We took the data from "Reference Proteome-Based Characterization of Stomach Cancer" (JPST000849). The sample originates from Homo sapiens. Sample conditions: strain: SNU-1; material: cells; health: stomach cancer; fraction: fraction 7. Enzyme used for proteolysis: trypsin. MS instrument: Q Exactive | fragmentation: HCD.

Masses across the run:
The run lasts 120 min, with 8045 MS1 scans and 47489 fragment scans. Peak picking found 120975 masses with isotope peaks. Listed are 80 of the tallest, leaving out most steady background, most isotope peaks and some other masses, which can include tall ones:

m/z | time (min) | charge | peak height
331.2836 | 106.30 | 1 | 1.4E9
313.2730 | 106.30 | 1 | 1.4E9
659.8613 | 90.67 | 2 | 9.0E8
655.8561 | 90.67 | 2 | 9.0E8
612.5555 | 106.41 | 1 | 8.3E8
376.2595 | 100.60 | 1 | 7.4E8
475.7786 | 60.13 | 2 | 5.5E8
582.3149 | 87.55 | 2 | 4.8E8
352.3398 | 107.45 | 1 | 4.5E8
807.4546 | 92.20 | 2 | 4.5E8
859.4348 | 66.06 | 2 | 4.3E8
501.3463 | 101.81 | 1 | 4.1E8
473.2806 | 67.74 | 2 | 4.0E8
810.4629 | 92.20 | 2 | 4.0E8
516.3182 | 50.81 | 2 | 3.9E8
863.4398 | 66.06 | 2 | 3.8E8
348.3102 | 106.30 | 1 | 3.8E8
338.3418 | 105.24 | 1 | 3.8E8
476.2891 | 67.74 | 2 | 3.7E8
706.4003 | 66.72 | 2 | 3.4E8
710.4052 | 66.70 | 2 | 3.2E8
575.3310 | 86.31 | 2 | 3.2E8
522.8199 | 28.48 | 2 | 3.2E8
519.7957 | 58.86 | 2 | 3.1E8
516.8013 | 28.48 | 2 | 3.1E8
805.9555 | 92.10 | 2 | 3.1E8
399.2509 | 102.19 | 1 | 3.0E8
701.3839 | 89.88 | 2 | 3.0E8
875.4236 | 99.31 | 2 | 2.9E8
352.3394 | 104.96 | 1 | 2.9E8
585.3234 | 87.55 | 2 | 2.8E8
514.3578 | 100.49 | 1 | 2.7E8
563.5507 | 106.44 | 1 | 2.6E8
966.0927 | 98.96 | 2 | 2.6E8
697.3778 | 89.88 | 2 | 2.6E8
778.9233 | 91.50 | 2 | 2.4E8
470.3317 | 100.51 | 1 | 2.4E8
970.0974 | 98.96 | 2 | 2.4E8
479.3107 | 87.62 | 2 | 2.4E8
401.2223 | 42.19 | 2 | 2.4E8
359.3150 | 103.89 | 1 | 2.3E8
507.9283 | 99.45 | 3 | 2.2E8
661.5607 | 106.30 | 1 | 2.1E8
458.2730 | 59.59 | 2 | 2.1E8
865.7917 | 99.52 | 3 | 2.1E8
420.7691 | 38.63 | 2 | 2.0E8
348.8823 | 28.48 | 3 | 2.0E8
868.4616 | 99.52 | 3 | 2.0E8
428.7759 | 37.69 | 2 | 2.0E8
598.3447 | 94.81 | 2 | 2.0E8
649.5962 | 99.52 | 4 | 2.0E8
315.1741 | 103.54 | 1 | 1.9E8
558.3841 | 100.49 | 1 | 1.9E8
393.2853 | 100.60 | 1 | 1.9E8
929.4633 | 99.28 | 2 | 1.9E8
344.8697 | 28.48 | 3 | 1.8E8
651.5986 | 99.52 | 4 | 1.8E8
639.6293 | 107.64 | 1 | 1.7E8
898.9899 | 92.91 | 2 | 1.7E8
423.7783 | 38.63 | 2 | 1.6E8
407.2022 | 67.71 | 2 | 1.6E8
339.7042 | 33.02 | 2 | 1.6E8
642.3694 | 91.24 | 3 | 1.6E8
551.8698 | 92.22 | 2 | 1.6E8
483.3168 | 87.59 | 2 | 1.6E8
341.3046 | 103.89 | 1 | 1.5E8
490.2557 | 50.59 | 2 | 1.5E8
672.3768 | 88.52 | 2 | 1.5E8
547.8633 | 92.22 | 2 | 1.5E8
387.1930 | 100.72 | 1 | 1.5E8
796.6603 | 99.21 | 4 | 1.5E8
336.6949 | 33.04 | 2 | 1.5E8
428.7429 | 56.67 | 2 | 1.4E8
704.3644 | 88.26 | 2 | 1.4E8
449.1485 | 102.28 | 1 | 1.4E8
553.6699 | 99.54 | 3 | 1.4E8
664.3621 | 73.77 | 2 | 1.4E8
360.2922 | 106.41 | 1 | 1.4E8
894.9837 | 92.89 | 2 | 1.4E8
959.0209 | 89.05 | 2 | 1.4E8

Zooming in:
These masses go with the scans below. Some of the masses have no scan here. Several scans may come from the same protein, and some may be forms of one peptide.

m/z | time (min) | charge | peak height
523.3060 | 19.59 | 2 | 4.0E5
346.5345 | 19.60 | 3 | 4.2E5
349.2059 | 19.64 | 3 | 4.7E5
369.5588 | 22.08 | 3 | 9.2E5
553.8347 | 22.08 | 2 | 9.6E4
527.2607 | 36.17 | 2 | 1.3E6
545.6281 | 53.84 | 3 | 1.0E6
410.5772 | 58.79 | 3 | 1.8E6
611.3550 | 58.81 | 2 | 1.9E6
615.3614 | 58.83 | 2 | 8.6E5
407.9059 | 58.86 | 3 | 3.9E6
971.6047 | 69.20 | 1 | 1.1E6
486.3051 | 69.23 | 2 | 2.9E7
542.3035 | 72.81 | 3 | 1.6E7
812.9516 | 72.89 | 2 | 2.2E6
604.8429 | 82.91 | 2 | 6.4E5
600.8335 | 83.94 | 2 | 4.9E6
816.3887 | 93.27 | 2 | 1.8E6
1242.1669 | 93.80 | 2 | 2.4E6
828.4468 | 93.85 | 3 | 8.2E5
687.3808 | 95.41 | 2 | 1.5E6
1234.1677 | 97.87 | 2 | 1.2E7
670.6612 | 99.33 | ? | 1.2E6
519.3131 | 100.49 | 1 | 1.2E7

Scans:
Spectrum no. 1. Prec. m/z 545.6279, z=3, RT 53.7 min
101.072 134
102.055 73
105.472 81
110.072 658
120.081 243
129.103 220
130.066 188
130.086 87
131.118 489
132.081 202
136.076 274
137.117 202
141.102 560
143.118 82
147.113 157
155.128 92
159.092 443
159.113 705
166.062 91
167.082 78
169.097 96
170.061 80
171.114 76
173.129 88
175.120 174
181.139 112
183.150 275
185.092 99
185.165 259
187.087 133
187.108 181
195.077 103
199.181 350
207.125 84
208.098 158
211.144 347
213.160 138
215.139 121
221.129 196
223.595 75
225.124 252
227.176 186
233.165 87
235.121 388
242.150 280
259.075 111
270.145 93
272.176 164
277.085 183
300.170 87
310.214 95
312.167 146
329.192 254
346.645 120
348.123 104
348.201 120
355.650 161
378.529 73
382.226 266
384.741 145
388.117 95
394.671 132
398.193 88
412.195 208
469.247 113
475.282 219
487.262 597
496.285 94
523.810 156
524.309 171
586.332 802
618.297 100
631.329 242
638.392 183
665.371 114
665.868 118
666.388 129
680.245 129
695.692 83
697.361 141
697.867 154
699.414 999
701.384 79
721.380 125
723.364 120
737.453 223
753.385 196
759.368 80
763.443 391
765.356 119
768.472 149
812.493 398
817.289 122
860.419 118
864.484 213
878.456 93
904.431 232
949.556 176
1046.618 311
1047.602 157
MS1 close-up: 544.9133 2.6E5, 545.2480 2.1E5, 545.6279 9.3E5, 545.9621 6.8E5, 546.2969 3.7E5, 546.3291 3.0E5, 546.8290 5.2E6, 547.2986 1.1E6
Fragment ions:
175.120  y1+ +R
329.192  y3+ +PG
487.262  y5+ +GT
586.332  y6+ +V
699.414  y7+ +I
812.493  y8+ +I
949.556  y9+ +H
475.282  y9++
1046.618  y10+ +P
523.810  y10++
697.361  y13++ +M[+15.9949]EA
242.150  b2+ +LQ
412.195  b7++
312.167  y3-NH3+
469.247  y5-H2O+
665.371  y13-CH4SO++
225.124  b2-NH3+
348.123  int. M[+15.9949]EA
348.201  int. PHI
101.072  Imm-Q
102.055  Imm-E
110.072  Imm-H
524.309  y10++ iso1
665.868  y13-CH4SO++ iso1
697.867  y13++ iso1
Candidate: LQM[+15.9949]EAPHIIVGTPGR
Match probability: 99%
Protein: Eukaryotic initiation factor 4A-I (EIF4A1, P60842)

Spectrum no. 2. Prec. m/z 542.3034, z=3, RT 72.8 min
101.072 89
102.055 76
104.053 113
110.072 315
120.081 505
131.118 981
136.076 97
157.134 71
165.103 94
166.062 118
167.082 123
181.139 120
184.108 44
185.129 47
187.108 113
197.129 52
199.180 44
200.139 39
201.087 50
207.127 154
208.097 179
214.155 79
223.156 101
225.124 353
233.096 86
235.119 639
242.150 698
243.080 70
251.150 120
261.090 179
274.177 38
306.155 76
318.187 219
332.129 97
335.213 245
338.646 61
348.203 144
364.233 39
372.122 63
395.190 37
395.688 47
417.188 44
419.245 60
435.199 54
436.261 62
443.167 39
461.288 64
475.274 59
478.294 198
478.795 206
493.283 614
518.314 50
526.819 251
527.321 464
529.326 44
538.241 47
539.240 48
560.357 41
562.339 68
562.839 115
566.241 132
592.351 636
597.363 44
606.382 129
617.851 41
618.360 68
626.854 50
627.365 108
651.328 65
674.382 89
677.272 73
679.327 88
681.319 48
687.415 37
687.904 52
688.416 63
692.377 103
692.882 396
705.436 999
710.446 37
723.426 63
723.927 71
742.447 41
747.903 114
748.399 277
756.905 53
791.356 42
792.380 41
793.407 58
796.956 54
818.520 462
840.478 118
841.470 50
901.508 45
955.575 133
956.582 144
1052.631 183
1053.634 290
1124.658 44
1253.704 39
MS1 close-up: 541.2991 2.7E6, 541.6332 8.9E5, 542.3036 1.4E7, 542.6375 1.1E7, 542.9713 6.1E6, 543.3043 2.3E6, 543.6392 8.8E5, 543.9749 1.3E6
Fragment ions:
181.139  y1+ +R[+6.0201]
335.213  y3+ +PG
436.261  y4+ +T
493.283  y5+ +G
592.351  y6+ +V
705.436  y7+ +I
818.520  y8+ +I
955.575  y9+ +H
478.294  y9++
1052.631  y10+ +P
526.819  y10++
562.339  y11++ +A
626.854  y12++ +E
692.377  y13++ +M
242.150  b2+ +LQ
318.187  y3-NH3+
475.274  y5-H2O+
617.851  y12-H2O++
747.903  y14-NH3++
225.124  b2-NH3+
395.190  b7-H2O++
214.155  a2+
201.087  int. EA
223.156  int. HI-CO
233.096  int. ME-CO
235.119  int. PH
243.080  int. ME-H2O
251.150  int. HI
261.090  int. ME
306.155  int. APH
332.129  int. MEA
348.203  int. PHI
364.233  int. HII
435.199  int. EAPH
461.288  int. PHII
560.357  int. PHIIV
101.072  Imm-Q
102.055  Imm-E
104.053  Imm-M
110.072  Imm-H
478.795  y9++ iso1
956.582  y9+ iso1
Candidate: LQMEAPHIIVGTPGR[+6.0201]
Match probability: 99%
Protein: Eukaryotic initiation factor 4A-I (EIF4A1, P60842)

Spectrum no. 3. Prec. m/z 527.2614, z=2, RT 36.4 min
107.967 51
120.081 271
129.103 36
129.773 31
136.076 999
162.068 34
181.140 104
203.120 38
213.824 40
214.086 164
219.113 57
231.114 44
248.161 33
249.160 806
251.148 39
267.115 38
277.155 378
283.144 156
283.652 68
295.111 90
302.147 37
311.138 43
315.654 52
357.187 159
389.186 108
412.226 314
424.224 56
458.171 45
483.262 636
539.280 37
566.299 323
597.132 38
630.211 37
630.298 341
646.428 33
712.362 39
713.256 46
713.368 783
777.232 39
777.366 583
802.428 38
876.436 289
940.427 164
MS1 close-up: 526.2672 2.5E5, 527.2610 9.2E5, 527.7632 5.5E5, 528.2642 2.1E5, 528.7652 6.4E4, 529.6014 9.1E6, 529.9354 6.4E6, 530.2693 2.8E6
Fragment ions:
181.140  y1+ +R[+6.0201]
412.226  y4+ +GSS
483.262  y5+ +A
630.298  y6+ +M[+15.9949]
315.654  y6++
777.366  y7+ +F
389.186  y7++
940.427  y8+ +Y
277.155  b2+ +IY
424.224  b3+ +F
251.148  y2-NH3+
566.299  y6-CH4SO+
283.652  y6-CH4SO++
713.368  y7-CH4SO+
357.187  y7-CH4SO++
876.436  y8-CH4SO+
249.160  a2+
267.115  int. FM[+15.9949]-CO
283.144  int. YF-CO
295.111  int. FM[+15.9949]
311.138  int. YF
120.081  Imm-F
136.076  Imm-Y
Candidate: IYFM[+15.9949]AGSSR[+6.0201]
Match probability: 99%
Protein: Endoplasmin (HSP90B1, P14625)

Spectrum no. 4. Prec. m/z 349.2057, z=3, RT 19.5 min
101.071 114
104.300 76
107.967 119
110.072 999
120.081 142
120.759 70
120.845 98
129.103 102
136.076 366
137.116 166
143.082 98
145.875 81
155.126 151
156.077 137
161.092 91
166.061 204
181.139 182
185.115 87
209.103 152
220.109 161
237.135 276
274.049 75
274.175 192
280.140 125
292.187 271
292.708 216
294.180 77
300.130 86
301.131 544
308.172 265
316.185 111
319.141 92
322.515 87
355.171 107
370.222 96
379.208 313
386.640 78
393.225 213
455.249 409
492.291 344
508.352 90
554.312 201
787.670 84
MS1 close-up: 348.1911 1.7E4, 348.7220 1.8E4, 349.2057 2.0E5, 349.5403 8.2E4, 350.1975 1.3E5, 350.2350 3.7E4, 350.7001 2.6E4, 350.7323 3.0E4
Fragment ions:
155.126  y1+ +K[+8.0142]
292.187  y2+ +H
455.249  y3+ +Y
554.312  y4+ +V
316.185  y8+++
237.135  b2+ +VH
308.172  b3+ +A
379.208  b4+ +A
492.291  b5+ +L
137.116  y1-H2O+
274.175  y2-H2O+
143.082  int. AA
209.103  int. HA
280.140  int. HAA
301.131  int. YH
393.225  int. HAAL
110.072  Imm-H
136.076  Imm-Y
Candidate: VHAALVYHK[+8.0142]
Match probability: 99%
Protein: Nuclear inhibitor of protein phosphatase 1 (PPP1R8, Q12972)

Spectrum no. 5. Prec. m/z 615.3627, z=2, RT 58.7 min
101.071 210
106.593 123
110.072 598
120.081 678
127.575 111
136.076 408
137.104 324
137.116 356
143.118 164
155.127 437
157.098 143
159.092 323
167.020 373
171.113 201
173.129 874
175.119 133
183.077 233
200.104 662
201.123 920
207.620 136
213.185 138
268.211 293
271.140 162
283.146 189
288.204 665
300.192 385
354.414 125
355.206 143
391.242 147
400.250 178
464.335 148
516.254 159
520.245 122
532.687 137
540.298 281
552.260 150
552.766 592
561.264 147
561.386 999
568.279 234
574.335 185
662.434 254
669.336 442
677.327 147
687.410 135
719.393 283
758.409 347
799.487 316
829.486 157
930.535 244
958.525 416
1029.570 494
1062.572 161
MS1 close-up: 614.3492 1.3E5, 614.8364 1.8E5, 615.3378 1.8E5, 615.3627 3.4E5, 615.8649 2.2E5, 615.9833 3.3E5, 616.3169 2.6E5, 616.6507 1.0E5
Fragment ions:
155.127  y1+ +K[+8.0142]
268.211  y2+ +L
464.335  y4+ +PV
561.386  y5+ +P
662.434  y6+ +T
799.487  y7+ +H
400.250  y7++
930.535  y8+ +M
201.123  b2+ +SL
300.192  b3+ +V
669.336  b6+ +MHT
137.116  y1-H2O+
391.242  y7-H2O++
173.129  a2+
110.072  Imm-H
Candidate: SLVMHTPPVLK[+8.0142]
Match probability: 99%
Protein: Proliferation marker protein Ki-67 (MKI67, P46013)

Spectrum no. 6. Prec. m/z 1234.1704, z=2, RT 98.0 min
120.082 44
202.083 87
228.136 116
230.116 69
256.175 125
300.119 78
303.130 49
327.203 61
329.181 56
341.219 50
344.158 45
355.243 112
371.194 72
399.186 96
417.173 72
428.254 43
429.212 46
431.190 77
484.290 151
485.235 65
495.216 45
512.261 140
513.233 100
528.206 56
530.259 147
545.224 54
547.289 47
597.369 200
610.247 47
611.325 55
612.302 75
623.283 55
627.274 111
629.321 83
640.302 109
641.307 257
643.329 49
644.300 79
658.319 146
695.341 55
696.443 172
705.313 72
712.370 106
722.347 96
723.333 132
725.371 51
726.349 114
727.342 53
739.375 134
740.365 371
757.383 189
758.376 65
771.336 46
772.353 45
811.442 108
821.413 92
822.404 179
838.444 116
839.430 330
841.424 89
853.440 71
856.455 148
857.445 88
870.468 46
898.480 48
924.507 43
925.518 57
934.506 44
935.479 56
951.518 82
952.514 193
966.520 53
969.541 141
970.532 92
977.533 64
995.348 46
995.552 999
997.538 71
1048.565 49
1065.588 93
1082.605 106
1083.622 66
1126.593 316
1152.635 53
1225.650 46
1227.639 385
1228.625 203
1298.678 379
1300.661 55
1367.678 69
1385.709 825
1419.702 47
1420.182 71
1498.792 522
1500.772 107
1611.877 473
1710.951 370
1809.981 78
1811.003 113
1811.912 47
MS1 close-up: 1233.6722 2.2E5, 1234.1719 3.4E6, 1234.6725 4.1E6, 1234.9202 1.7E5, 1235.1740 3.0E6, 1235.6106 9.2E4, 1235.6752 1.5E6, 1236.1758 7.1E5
Fragment ions:
256.175  y2+ +TK[+8.0142]
355.243  y3+ +V
484.290  y4+ +E
597.369  y5+ +L
696.443  y6+ +V
995.552  y9+ +PSD
1126.593  y10+ +M
1227.639  y11+ +T
1298.678  y12+ +A
1385.709  y13+ +S
1498.792  y14+ +L
1611.877  y15+ +L
1710.951  y16+ +V
228.136  b2+ +LN
429.212  b4+ +SN
530.259  b5+ +T
658.319  b6+ +Q
757.383  b7+ +V
856.455  b8+ +V
969.541  b9+ +L
977.533  y9-H2O+
513.233  b5-NH3+
640.302  b6-H2O+
739.375  b7-H2O+
740.365  b7-NH3+
838.444  b8-H2O+
839.430  b8-NH3+
951.518  b9-H2O+
952.514  b9-NH3+
1065.588  b10-NH3+
1152.635  b11-NH3+
1225.650  prec-NH3++
202.083  int. NS
230.116  int. TQ
300.119  int. PSD
303.130  int. SNT
327.203  int. QVV
329.181  int. TQV
344.158  int. NTQ
399.186  int. PSDV
417.173  int. NSNT
428.254  int. TQVV
431.190  int. SNTQ
Candidate: LNSNTQVVLLSATMPSDVLEVTK[+8.0142]
Match probability: 99%
Protein: Eukaryotic initiation factor 4A-I (EIF4A1, P60842)

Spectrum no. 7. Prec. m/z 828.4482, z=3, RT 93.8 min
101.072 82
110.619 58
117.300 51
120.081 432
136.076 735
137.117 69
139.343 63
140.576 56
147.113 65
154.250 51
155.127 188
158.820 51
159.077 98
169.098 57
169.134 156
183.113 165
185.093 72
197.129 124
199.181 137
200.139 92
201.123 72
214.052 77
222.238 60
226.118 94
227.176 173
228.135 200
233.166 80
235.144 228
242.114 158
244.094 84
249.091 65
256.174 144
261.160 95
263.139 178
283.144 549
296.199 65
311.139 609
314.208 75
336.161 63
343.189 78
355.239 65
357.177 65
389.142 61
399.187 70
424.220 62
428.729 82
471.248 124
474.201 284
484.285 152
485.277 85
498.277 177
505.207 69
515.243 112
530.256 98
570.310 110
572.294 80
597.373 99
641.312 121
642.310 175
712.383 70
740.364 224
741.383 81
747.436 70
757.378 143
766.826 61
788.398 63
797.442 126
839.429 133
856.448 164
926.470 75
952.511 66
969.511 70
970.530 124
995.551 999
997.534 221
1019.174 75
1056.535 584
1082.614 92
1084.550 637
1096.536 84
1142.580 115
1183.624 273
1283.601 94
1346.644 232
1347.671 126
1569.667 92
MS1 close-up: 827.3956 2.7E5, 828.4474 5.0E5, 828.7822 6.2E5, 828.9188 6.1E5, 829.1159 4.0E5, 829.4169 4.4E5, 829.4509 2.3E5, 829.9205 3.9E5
Against scan 6, the neutral mass is about 16.00 Da heavier. Shared peaks include that scan's b5+, b7+, b8+, y2+, y3+, y4+, y5+ and y9+. Moved by the same mass: that scan's y10+ to 1142.580.
Fragment ions:
155.127  y1+ +K[+8.0142]
256.174  y2+ +T
355.239  y3+ +V
484.285  y4+ +E
597.373  y5+ +L
995.551  y9+
498.277  y9++
1142.580  y10+ +M[+15.9949]
228.135  b2+ +LN
530.256  b5+ +SNT
757.378  b7+ +QV
856.448  b8+ +V
1082.614  b10+ +LL
137.117  y1-H2O+
740.364  b7-NH3+
839.429  b8-NH3+
952.511  b9-NH3+
200.139  a2+
296.199  int. LLS-H2O
314.208  int. LLS
399.187  int. PSDV
641.312  int. PSDVLE
101.072  Imm-Q
Candidate: LNSNTQVVLLSATM[+15.9949]PSDVLEVTK[+8.0142]
Match probability: 99%
Protein: Eukaryotic initiation factor 4A-I (EIF4A1, P60842)

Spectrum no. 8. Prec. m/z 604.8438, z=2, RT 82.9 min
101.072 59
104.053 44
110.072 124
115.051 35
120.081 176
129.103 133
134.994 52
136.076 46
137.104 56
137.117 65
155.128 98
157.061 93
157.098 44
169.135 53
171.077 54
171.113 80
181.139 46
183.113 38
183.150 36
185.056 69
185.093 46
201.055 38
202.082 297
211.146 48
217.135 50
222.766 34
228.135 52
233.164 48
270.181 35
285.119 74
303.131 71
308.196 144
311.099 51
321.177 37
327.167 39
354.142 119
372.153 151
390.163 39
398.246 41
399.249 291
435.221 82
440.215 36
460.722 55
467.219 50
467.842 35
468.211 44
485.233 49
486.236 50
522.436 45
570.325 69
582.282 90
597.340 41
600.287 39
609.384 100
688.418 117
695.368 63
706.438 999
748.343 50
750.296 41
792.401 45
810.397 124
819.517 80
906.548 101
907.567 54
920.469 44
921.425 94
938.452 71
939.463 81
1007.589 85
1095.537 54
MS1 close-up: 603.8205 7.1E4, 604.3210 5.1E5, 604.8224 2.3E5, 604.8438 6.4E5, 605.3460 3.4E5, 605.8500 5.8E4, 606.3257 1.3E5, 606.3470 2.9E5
Fragment ions:
155.128  y1+ +K[+8.0142]
399.249  y3+ +PF
609.384  y5+ +PL
706.438  y6+ +P
819.517  y7+ +L
906.548  y8+ +S
1007.589  y9+ +T
202.082  b2+ +SN
303.131  b3+ +T
390.163  b4+ +S
600.287  b6+ +LP
137.117  y1-H2O+
185.056  b2-NH3+
285.119  b3-H2O+
372.153  b4-H2O+
485.233  b5-H2O+
582.282  b6-H2O+
183.150  int. LP-CO
211.146  int. LP
308.196  int. LPP
120.081  Imm-F
Candidate: SNTSLPPLPFK[+8.0142]
Match probability: 99%
Protein: Proliferation marker protein Ki-67 (MKI67, P46013)

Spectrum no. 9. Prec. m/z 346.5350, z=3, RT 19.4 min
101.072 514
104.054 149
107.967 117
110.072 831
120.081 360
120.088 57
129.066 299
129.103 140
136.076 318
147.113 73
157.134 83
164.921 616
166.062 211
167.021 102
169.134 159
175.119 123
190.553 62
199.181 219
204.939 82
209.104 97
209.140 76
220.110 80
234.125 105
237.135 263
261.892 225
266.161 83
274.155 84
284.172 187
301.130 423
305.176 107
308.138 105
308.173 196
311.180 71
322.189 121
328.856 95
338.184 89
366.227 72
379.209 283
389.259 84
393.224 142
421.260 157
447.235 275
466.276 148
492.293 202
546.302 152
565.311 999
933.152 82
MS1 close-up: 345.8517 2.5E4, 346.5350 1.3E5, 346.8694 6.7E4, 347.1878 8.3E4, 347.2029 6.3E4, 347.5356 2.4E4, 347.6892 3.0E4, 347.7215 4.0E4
Compared with scan 4, this peptide measures about 8.01 Da lighter. Recurring here: that scan's b2+, b3+, b4+ and b5+. Moved by the same mass: scan 4's y1+ to 147.113, y2+ to 284.172, y3+ to 447.235, y4+ to 546.302.
Fragment ions:
147.113  y1+ +K
284.172  y2+ +H
447.235  y3+ +Y
546.302  y4+ +V
237.135  b2+ +VH
308.173  b3+ +A
379.209  b4+ +A
492.293  b5+ +L
129.103  y1-H2O+
266.161  y2-H2O+
209.140  a2+
393.224  int. HAAL
110.072  Imm-H
136.076  Imm-Y
Candidate: VHAALVYHK
Match probability: 99%
Protein: Nuclear inhibitor of protein phosphatase 1 (PPP1R8, Q12972)

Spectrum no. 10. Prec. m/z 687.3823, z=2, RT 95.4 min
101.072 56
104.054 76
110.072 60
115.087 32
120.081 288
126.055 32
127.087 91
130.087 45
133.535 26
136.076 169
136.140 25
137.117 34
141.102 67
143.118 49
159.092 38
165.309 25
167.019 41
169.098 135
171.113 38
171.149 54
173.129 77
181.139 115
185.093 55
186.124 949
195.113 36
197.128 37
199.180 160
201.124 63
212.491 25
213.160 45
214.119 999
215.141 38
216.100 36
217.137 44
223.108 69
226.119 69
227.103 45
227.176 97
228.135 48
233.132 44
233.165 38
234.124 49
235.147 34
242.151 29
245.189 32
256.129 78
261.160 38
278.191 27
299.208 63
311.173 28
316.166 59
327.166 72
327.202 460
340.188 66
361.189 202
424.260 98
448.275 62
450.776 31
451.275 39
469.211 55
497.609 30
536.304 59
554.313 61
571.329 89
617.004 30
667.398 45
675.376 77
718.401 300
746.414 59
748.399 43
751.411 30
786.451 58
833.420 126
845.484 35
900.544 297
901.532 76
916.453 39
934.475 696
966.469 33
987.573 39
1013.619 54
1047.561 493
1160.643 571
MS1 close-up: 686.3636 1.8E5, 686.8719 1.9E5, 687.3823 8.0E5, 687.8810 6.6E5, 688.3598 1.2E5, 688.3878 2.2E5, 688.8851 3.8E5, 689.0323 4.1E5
Fragment ions:
181.139  y1+ +R[+6.0201]
424.260  y4+ +GSV
571.329  y5+ +F
718.401  y6+ +F
833.420  y7+ +D
934.475  y8+ +T
1047.561  y9+ +I
1160.643  y10+ +L
214.119  b2+ +NV
327.202  b3+ +L
916.453  y8-H2O+
186.124  a2+
299.208  a3+
197.128  int. IT-H2O
199.180  int. LI-CO
213.160  int. VL
215.141  int. IT
227.176  int. LI
120.081  Imm-F
Candidate: NVLITDFFGSVR[+6.0201]
Match probability: 99%
Protein: GPI-anchor transamidase (PIGK, Q92643)

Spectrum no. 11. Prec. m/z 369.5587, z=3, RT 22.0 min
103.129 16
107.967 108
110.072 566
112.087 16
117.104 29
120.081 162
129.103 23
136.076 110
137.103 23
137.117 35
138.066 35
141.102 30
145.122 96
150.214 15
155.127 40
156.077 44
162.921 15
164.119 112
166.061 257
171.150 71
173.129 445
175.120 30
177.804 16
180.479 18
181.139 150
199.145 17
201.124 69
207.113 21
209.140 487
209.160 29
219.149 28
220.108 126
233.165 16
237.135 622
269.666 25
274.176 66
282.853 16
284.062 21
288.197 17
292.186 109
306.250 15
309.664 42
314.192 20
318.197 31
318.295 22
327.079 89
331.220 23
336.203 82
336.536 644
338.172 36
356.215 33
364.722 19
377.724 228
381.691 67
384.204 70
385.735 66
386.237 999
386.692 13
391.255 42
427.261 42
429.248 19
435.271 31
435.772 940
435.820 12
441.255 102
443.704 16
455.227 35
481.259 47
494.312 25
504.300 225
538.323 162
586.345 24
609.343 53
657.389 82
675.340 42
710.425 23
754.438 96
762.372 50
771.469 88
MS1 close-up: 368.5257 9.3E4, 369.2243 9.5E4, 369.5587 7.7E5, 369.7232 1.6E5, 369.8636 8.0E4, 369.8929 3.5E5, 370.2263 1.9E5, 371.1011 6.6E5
Fragment ions:
181.139  y1+ +R[+6.0201]
441.255  y3+ +PY
771.469  y6+ +PAR[+6.0201]
386.237  y6++
435.772  y7++ +V
336.536  y8+++ +H
237.135  b2+ +VH
336.203  b3+ +V
586.345  y4-NH3+
657.389  y5-NH3+
754.438  y6-NH3+
377.724  y6-NH3++
427.261  y7-NH3++
318.197  b3-H2O+
209.140  a2+
331.220  int. PAR[+6.0201]
110.072  Imm-H
136.076  Imm-Y
Candidate: VHVPAR[+6.0201]PYR[+6.0201]
Match probability: 98%
Protein: Proliferation marker protein Ki-67 (MKI67, P46013)

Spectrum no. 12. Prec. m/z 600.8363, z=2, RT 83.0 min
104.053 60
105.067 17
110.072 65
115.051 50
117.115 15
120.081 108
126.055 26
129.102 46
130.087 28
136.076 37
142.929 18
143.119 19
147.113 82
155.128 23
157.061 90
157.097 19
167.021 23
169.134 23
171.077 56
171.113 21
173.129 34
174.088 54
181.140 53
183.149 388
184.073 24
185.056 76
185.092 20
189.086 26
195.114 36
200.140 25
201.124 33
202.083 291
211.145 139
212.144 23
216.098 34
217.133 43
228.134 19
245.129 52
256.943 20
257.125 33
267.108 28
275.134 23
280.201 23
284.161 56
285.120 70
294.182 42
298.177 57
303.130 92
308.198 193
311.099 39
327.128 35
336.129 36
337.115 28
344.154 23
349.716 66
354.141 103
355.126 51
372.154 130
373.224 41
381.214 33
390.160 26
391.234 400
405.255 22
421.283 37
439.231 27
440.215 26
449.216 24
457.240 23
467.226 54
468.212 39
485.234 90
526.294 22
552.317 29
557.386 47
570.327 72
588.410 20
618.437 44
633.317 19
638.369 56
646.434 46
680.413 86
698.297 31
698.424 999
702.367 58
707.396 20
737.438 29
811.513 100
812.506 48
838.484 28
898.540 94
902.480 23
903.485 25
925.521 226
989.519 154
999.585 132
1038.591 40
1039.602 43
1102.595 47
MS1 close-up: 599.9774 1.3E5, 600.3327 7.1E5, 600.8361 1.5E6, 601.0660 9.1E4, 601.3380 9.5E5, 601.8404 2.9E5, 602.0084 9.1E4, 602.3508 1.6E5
Against scan 8, this peptide measures about 8.01 Da lighter. Recurring here: that scan's b2+, b3+ and b4+. Moved by the same mass: that scan's y1+ to 147.113, y3+ to 391.234, y6+ to 698.424, y7+ to 811.513, y8+ to 898.540.
Fragment ions:
147.113  y1+ +K
294.182  y2+ +F
391.234  y3+ +P
698.424  y6+ +PPL
349.716  y6++
811.513  y7+ +L
898.540  y8+ +S
999.585  y9+ +T
202.083  b2+ +SN
303.130  b3+ +T
390.160  b4+ +S
129.102  y1-H2O+
130.087  y1-NH3+
373.224  y3-H2O+
184.073  b2-H2O+
185.056  b2-NH3+
285.120  b3-H2O+
372.154  b4-H2O+
485.234  b5-H2O+
174.088  a2+
275.134  a3+
171.077  int. TS-H2O
173.129  int. SL-CO
183.149  int. LP-CO
189.086  int. TS
195.114  int. PP
201.124  int. SL
211.145  int. LP
216.098  int. NT
217.133  int. PF-CO
245.129  int. PF
298.177  int. SLP
308.198  int. LPP
421.283  int. LPPL
552.317  int. PPLPF
120.081  Imm-F
Candidate: SNTSLPPLPFK
Match probability: 99%
Protein: Proliferation marker protein Ki-67 (MKI67, P46013)

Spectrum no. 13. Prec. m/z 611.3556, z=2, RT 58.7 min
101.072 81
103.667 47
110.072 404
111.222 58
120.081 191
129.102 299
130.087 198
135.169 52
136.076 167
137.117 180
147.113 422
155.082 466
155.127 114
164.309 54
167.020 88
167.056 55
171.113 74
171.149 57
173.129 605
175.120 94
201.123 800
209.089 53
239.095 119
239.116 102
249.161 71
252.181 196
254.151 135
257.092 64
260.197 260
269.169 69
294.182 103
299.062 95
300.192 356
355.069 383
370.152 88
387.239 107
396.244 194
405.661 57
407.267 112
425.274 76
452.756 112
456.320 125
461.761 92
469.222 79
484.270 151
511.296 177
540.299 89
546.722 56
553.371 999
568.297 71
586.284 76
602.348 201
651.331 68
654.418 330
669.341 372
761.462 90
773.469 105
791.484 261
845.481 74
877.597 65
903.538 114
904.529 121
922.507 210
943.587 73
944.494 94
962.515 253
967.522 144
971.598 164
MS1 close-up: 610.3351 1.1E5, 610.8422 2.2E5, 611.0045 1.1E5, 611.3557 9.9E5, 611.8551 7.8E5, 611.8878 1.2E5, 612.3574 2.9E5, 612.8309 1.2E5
Against scan 5, this peptide measures about 8.01 Da lighter. Recurring here: scan 5's b2+, b3+ and b6+. Shifted by that mass: scan 5's y1+ to 147.113, y2+ to 260.197, y4+ to 456.320, y5+ to 553.371, y6+ to 654.418.
Fragment ions:
147.113  y1+ +K
260.197  y2+ +L
456.320  y4+ +PV
553.371  y5+ +P
654.418  y6+ +T
791.484  y7+ +H
396.244  y7++
922.507  y8+ +M
461.761  y8++
511.296  y9++ +V
201.123  b2+ +SL
300.192  b3+ +V
568.297  b5+ +MH
669.341  b6+ +T
962.515  b9+ +PPV
129.102  y1-H2O+
130.087  y1-NH3+
773.469  y7-H2O+
387.239  y7-H2O++
452.756  y8-H2O++
651.331  b6-H2O+
944.494  b9-H2O+
173.129  a2+
540.299  a5+
602.348  prec-H2O++
239.116  int. HT
294.182  int. PPV
370.152  int. MHT
407.267  int. PPVL
469.222  int. VMHT
110.072  Imm-H
Candidate: SLVMHTPPVLK
Match probability: 99%
Protein: Proliferation marker protein Ki-67 (MKI67, P46013)

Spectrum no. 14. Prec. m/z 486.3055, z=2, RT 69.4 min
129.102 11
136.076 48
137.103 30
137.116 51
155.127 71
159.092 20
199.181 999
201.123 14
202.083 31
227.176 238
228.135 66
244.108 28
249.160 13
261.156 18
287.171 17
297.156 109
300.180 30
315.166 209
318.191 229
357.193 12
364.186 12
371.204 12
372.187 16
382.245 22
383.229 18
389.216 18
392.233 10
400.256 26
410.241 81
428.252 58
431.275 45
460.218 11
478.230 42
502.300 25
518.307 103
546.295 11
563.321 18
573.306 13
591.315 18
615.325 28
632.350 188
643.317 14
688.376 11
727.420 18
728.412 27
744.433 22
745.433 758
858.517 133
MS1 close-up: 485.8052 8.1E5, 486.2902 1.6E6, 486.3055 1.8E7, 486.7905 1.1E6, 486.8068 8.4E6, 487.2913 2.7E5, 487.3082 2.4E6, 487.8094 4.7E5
Fragment ions:
155.127  y1+ +K[+8.0142]
318.191  y2+ +Y
431.275  y3+ +L
518.307  y4+ +S
632.350  y5+ +N
745.433  y6+ +I
858.517  y7+ +I
227.176  b2+ +LI
137.116  y1-H2O+
300.180  y2-H2O+
615.325  y5-NH3+
727.420  y6-H2O+
728.412  y6-NH3+
199.181  a2+
201.123  int. SL
202.083  int. NS
228.135  int. IN
297.156  int. INS-H2O
315.166  int. INS
364.186  int. SLY
428.252  int. IINS
478.230  int. NSLY
136.076  Imm-Y
Candidate: LIINSLYK[+8.0142]
Match probability: 99%
Protein: Endoplasmin (HSP90B1, P14625)

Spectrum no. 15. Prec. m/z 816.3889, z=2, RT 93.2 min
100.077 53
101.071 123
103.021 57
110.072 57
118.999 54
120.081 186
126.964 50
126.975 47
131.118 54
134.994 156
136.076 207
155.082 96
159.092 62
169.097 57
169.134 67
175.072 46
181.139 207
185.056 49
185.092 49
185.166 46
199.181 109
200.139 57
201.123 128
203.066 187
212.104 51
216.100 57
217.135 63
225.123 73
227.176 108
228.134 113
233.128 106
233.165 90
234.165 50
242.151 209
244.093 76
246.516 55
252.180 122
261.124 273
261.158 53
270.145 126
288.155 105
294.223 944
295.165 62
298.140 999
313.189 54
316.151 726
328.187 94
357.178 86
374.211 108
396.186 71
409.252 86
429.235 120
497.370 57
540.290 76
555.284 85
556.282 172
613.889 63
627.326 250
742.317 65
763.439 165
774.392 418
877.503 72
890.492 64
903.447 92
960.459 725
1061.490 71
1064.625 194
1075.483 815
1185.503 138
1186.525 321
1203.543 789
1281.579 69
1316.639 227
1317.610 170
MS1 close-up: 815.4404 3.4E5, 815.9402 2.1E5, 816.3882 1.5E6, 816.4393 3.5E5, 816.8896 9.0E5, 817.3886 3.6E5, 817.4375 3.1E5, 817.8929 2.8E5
Fragment ions:
181.139  y1+ +R[+6.0201]
294.223  y2+ +L
409.252  y3+ +D
540.290  y4+ +M
627.326  y5+ +S
774.392  y6+ +F
960.459  y8+ +GE
1075.483  y9+ +D
1203.543  y10+ +Q
1316.639  y11+ +L
203.066  b2+ +DS
316.151  b3+ +L
429.235  b4+ +L
1186.525  y10-NH3+
185.056  b2-H2O+
298.140  b3-H2O+
175.072  a2+
288.155  a3+
199.181  int. LL-CO
201.123  int. SL
216.100  int. QD-CO
227.176  int. LL
242.151  int. LQ
244.093  int. QD
357.178  int. LQD
101.071  Imm-Q
120.081  Imm-F
Candidate: DSLLQDGEFSMDLR[+6.0201]
Match probability: 99%
Protein: Profilin-1 (PFN1, P07737)

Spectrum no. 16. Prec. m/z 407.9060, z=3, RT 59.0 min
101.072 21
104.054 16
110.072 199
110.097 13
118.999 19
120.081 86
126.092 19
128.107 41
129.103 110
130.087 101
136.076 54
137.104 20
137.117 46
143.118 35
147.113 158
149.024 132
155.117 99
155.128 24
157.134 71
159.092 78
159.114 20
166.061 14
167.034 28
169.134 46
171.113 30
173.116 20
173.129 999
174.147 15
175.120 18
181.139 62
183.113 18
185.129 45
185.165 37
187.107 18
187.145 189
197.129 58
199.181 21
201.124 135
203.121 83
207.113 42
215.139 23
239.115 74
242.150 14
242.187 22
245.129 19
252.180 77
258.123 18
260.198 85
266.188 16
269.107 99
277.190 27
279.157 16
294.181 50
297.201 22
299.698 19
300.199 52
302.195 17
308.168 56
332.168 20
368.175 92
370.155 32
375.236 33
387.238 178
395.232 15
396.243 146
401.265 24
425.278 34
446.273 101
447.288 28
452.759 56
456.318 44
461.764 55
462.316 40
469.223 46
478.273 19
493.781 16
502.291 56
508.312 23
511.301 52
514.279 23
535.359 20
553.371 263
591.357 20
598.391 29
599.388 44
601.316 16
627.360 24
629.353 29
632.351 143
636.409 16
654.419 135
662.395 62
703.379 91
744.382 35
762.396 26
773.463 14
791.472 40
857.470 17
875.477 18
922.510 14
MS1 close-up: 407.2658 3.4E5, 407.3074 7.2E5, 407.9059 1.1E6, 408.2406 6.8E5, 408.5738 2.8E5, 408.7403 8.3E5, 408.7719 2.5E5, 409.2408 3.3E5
The same neutral mass as scan 13, at another charge and at about the same time. Shared peaks include that scan's y2+, y4+, y5+, y6+, y7+, y7++, y8++ and y9++.
Fragment ions:
147.113  y1+ +K
260.198  y2+ +L
456.318  y4+ +PV
553.371  y5+ +P
277.190  y5++
654.419  y6+ +T
791.472  y7+ +H
396.243  y7++
461.764  y8++ +M
511.301  y9++ +V
201.124  b2+ +SL
129.103  y1-H2O+
130.087  y1-NH3+
242.187  y2-H2O+
636.409  y6-H2O+
773.463  y7-H2O+
387.238  y7-H2O++
452.759  y8-H2O++
502.291  y9-H2O++
183.113  b2-H2O+
173.129  a2+
169.134  int. PV-CO
197.129  int. PV
239.115  int. HT
269.107  int. MH
294.181  int. PPV
368.175  int. VMH
370.155  int. MHT
395.232  int. TPPV
469.223  int. VMHT
104.054  Imm-M
110.072  Imm-H
Candidate: SLVMHTPPVLK
Match probability: 99%
Protein: Proliferation marker protein Ki-67 (MKI67, P46013)

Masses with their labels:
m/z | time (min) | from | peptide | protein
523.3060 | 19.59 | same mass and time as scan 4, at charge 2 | VHAALVYHK[+8.0142] | PPP1R8
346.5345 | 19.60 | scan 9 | VHAALVYHK | PPP1R8
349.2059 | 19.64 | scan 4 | VHAALVYHK[+8.0142] | PPP1R8
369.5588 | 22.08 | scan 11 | VHVPAR[+6.0201]PYR[+6.0201] | MKI67
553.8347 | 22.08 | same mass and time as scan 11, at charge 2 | VHVPAR[+6.0201]PYR[+6.0201] | MKI67
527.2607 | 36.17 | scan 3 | IYFM[+15.9949]AGSSR[+6.0201] | HSP90B1
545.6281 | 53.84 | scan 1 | LQM[+15.9949]EAPHIIVGTPGR | EIF4A1
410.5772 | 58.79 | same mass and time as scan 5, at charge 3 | SLVMHTPPVLK[+8.0142] | MKI67
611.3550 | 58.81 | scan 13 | SLVMHTPPVLK | MKI67
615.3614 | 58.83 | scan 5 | SLVMHTPPVLK[+8.0142] | MKI67
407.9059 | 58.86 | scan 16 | SLVMHTPPVLK | MKI67
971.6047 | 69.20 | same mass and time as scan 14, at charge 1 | LIINSLYK[+8.0142] | HSP90B1
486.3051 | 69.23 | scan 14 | LIINSLYK[+8.0142] | HSP90B1
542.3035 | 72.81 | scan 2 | LQMEAPHIIVGTPGR[+6.0201] | EIF4A1
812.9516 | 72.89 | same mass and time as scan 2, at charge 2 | LQMEAPHIIVGTPGR[+6.0201] | EIF4A1
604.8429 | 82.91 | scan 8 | SNTSLPPLPFK[+8.0142] | MKI67
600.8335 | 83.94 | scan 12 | SNTSLPPLPFK | MKI67
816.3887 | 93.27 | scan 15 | DSLLQDGEFSMDLR[+6.0201] | PFN1
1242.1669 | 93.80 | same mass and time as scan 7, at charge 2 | LNSNTQVVLLSATM[+15.9949]PSDVLEVTK[+8.0142] | EIF4A1
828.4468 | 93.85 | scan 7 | LNSNTQVVLLSATM[+15.9949]PSDVLEVTK[+8.0142] | EIF4A1
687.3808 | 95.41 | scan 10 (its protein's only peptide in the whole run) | NVLITDFFGSVR[+6.0201] | PIGK (rests on one peptide)
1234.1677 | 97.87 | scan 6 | LNSNTQVVLLSATMPSDVLEVTK[+8.0142] | EIF4A1
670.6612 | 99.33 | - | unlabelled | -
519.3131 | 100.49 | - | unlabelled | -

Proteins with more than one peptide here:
- Scans 1, 2, 6 and 7: 2 peptides of Eukaryotic initiation factor 4A-I (EIF4A1, P60842). These scans cover residues 147-161 and 203-225 of its 406 residues.
- Scans 3 and 14: 2 peptides of Endoplasmin (HSP90B1, P14625). These scans cover residues 88-95 and 538-546 of its 803 residues.
- Scans 5, 8, 11, 12, 13 and 16: 3 peptides of Proliferation marker protein Ki-67 (MKI67, P46013). These scans cover residues 538-548, 727-735 and 2987-2997 of its 3256 residues.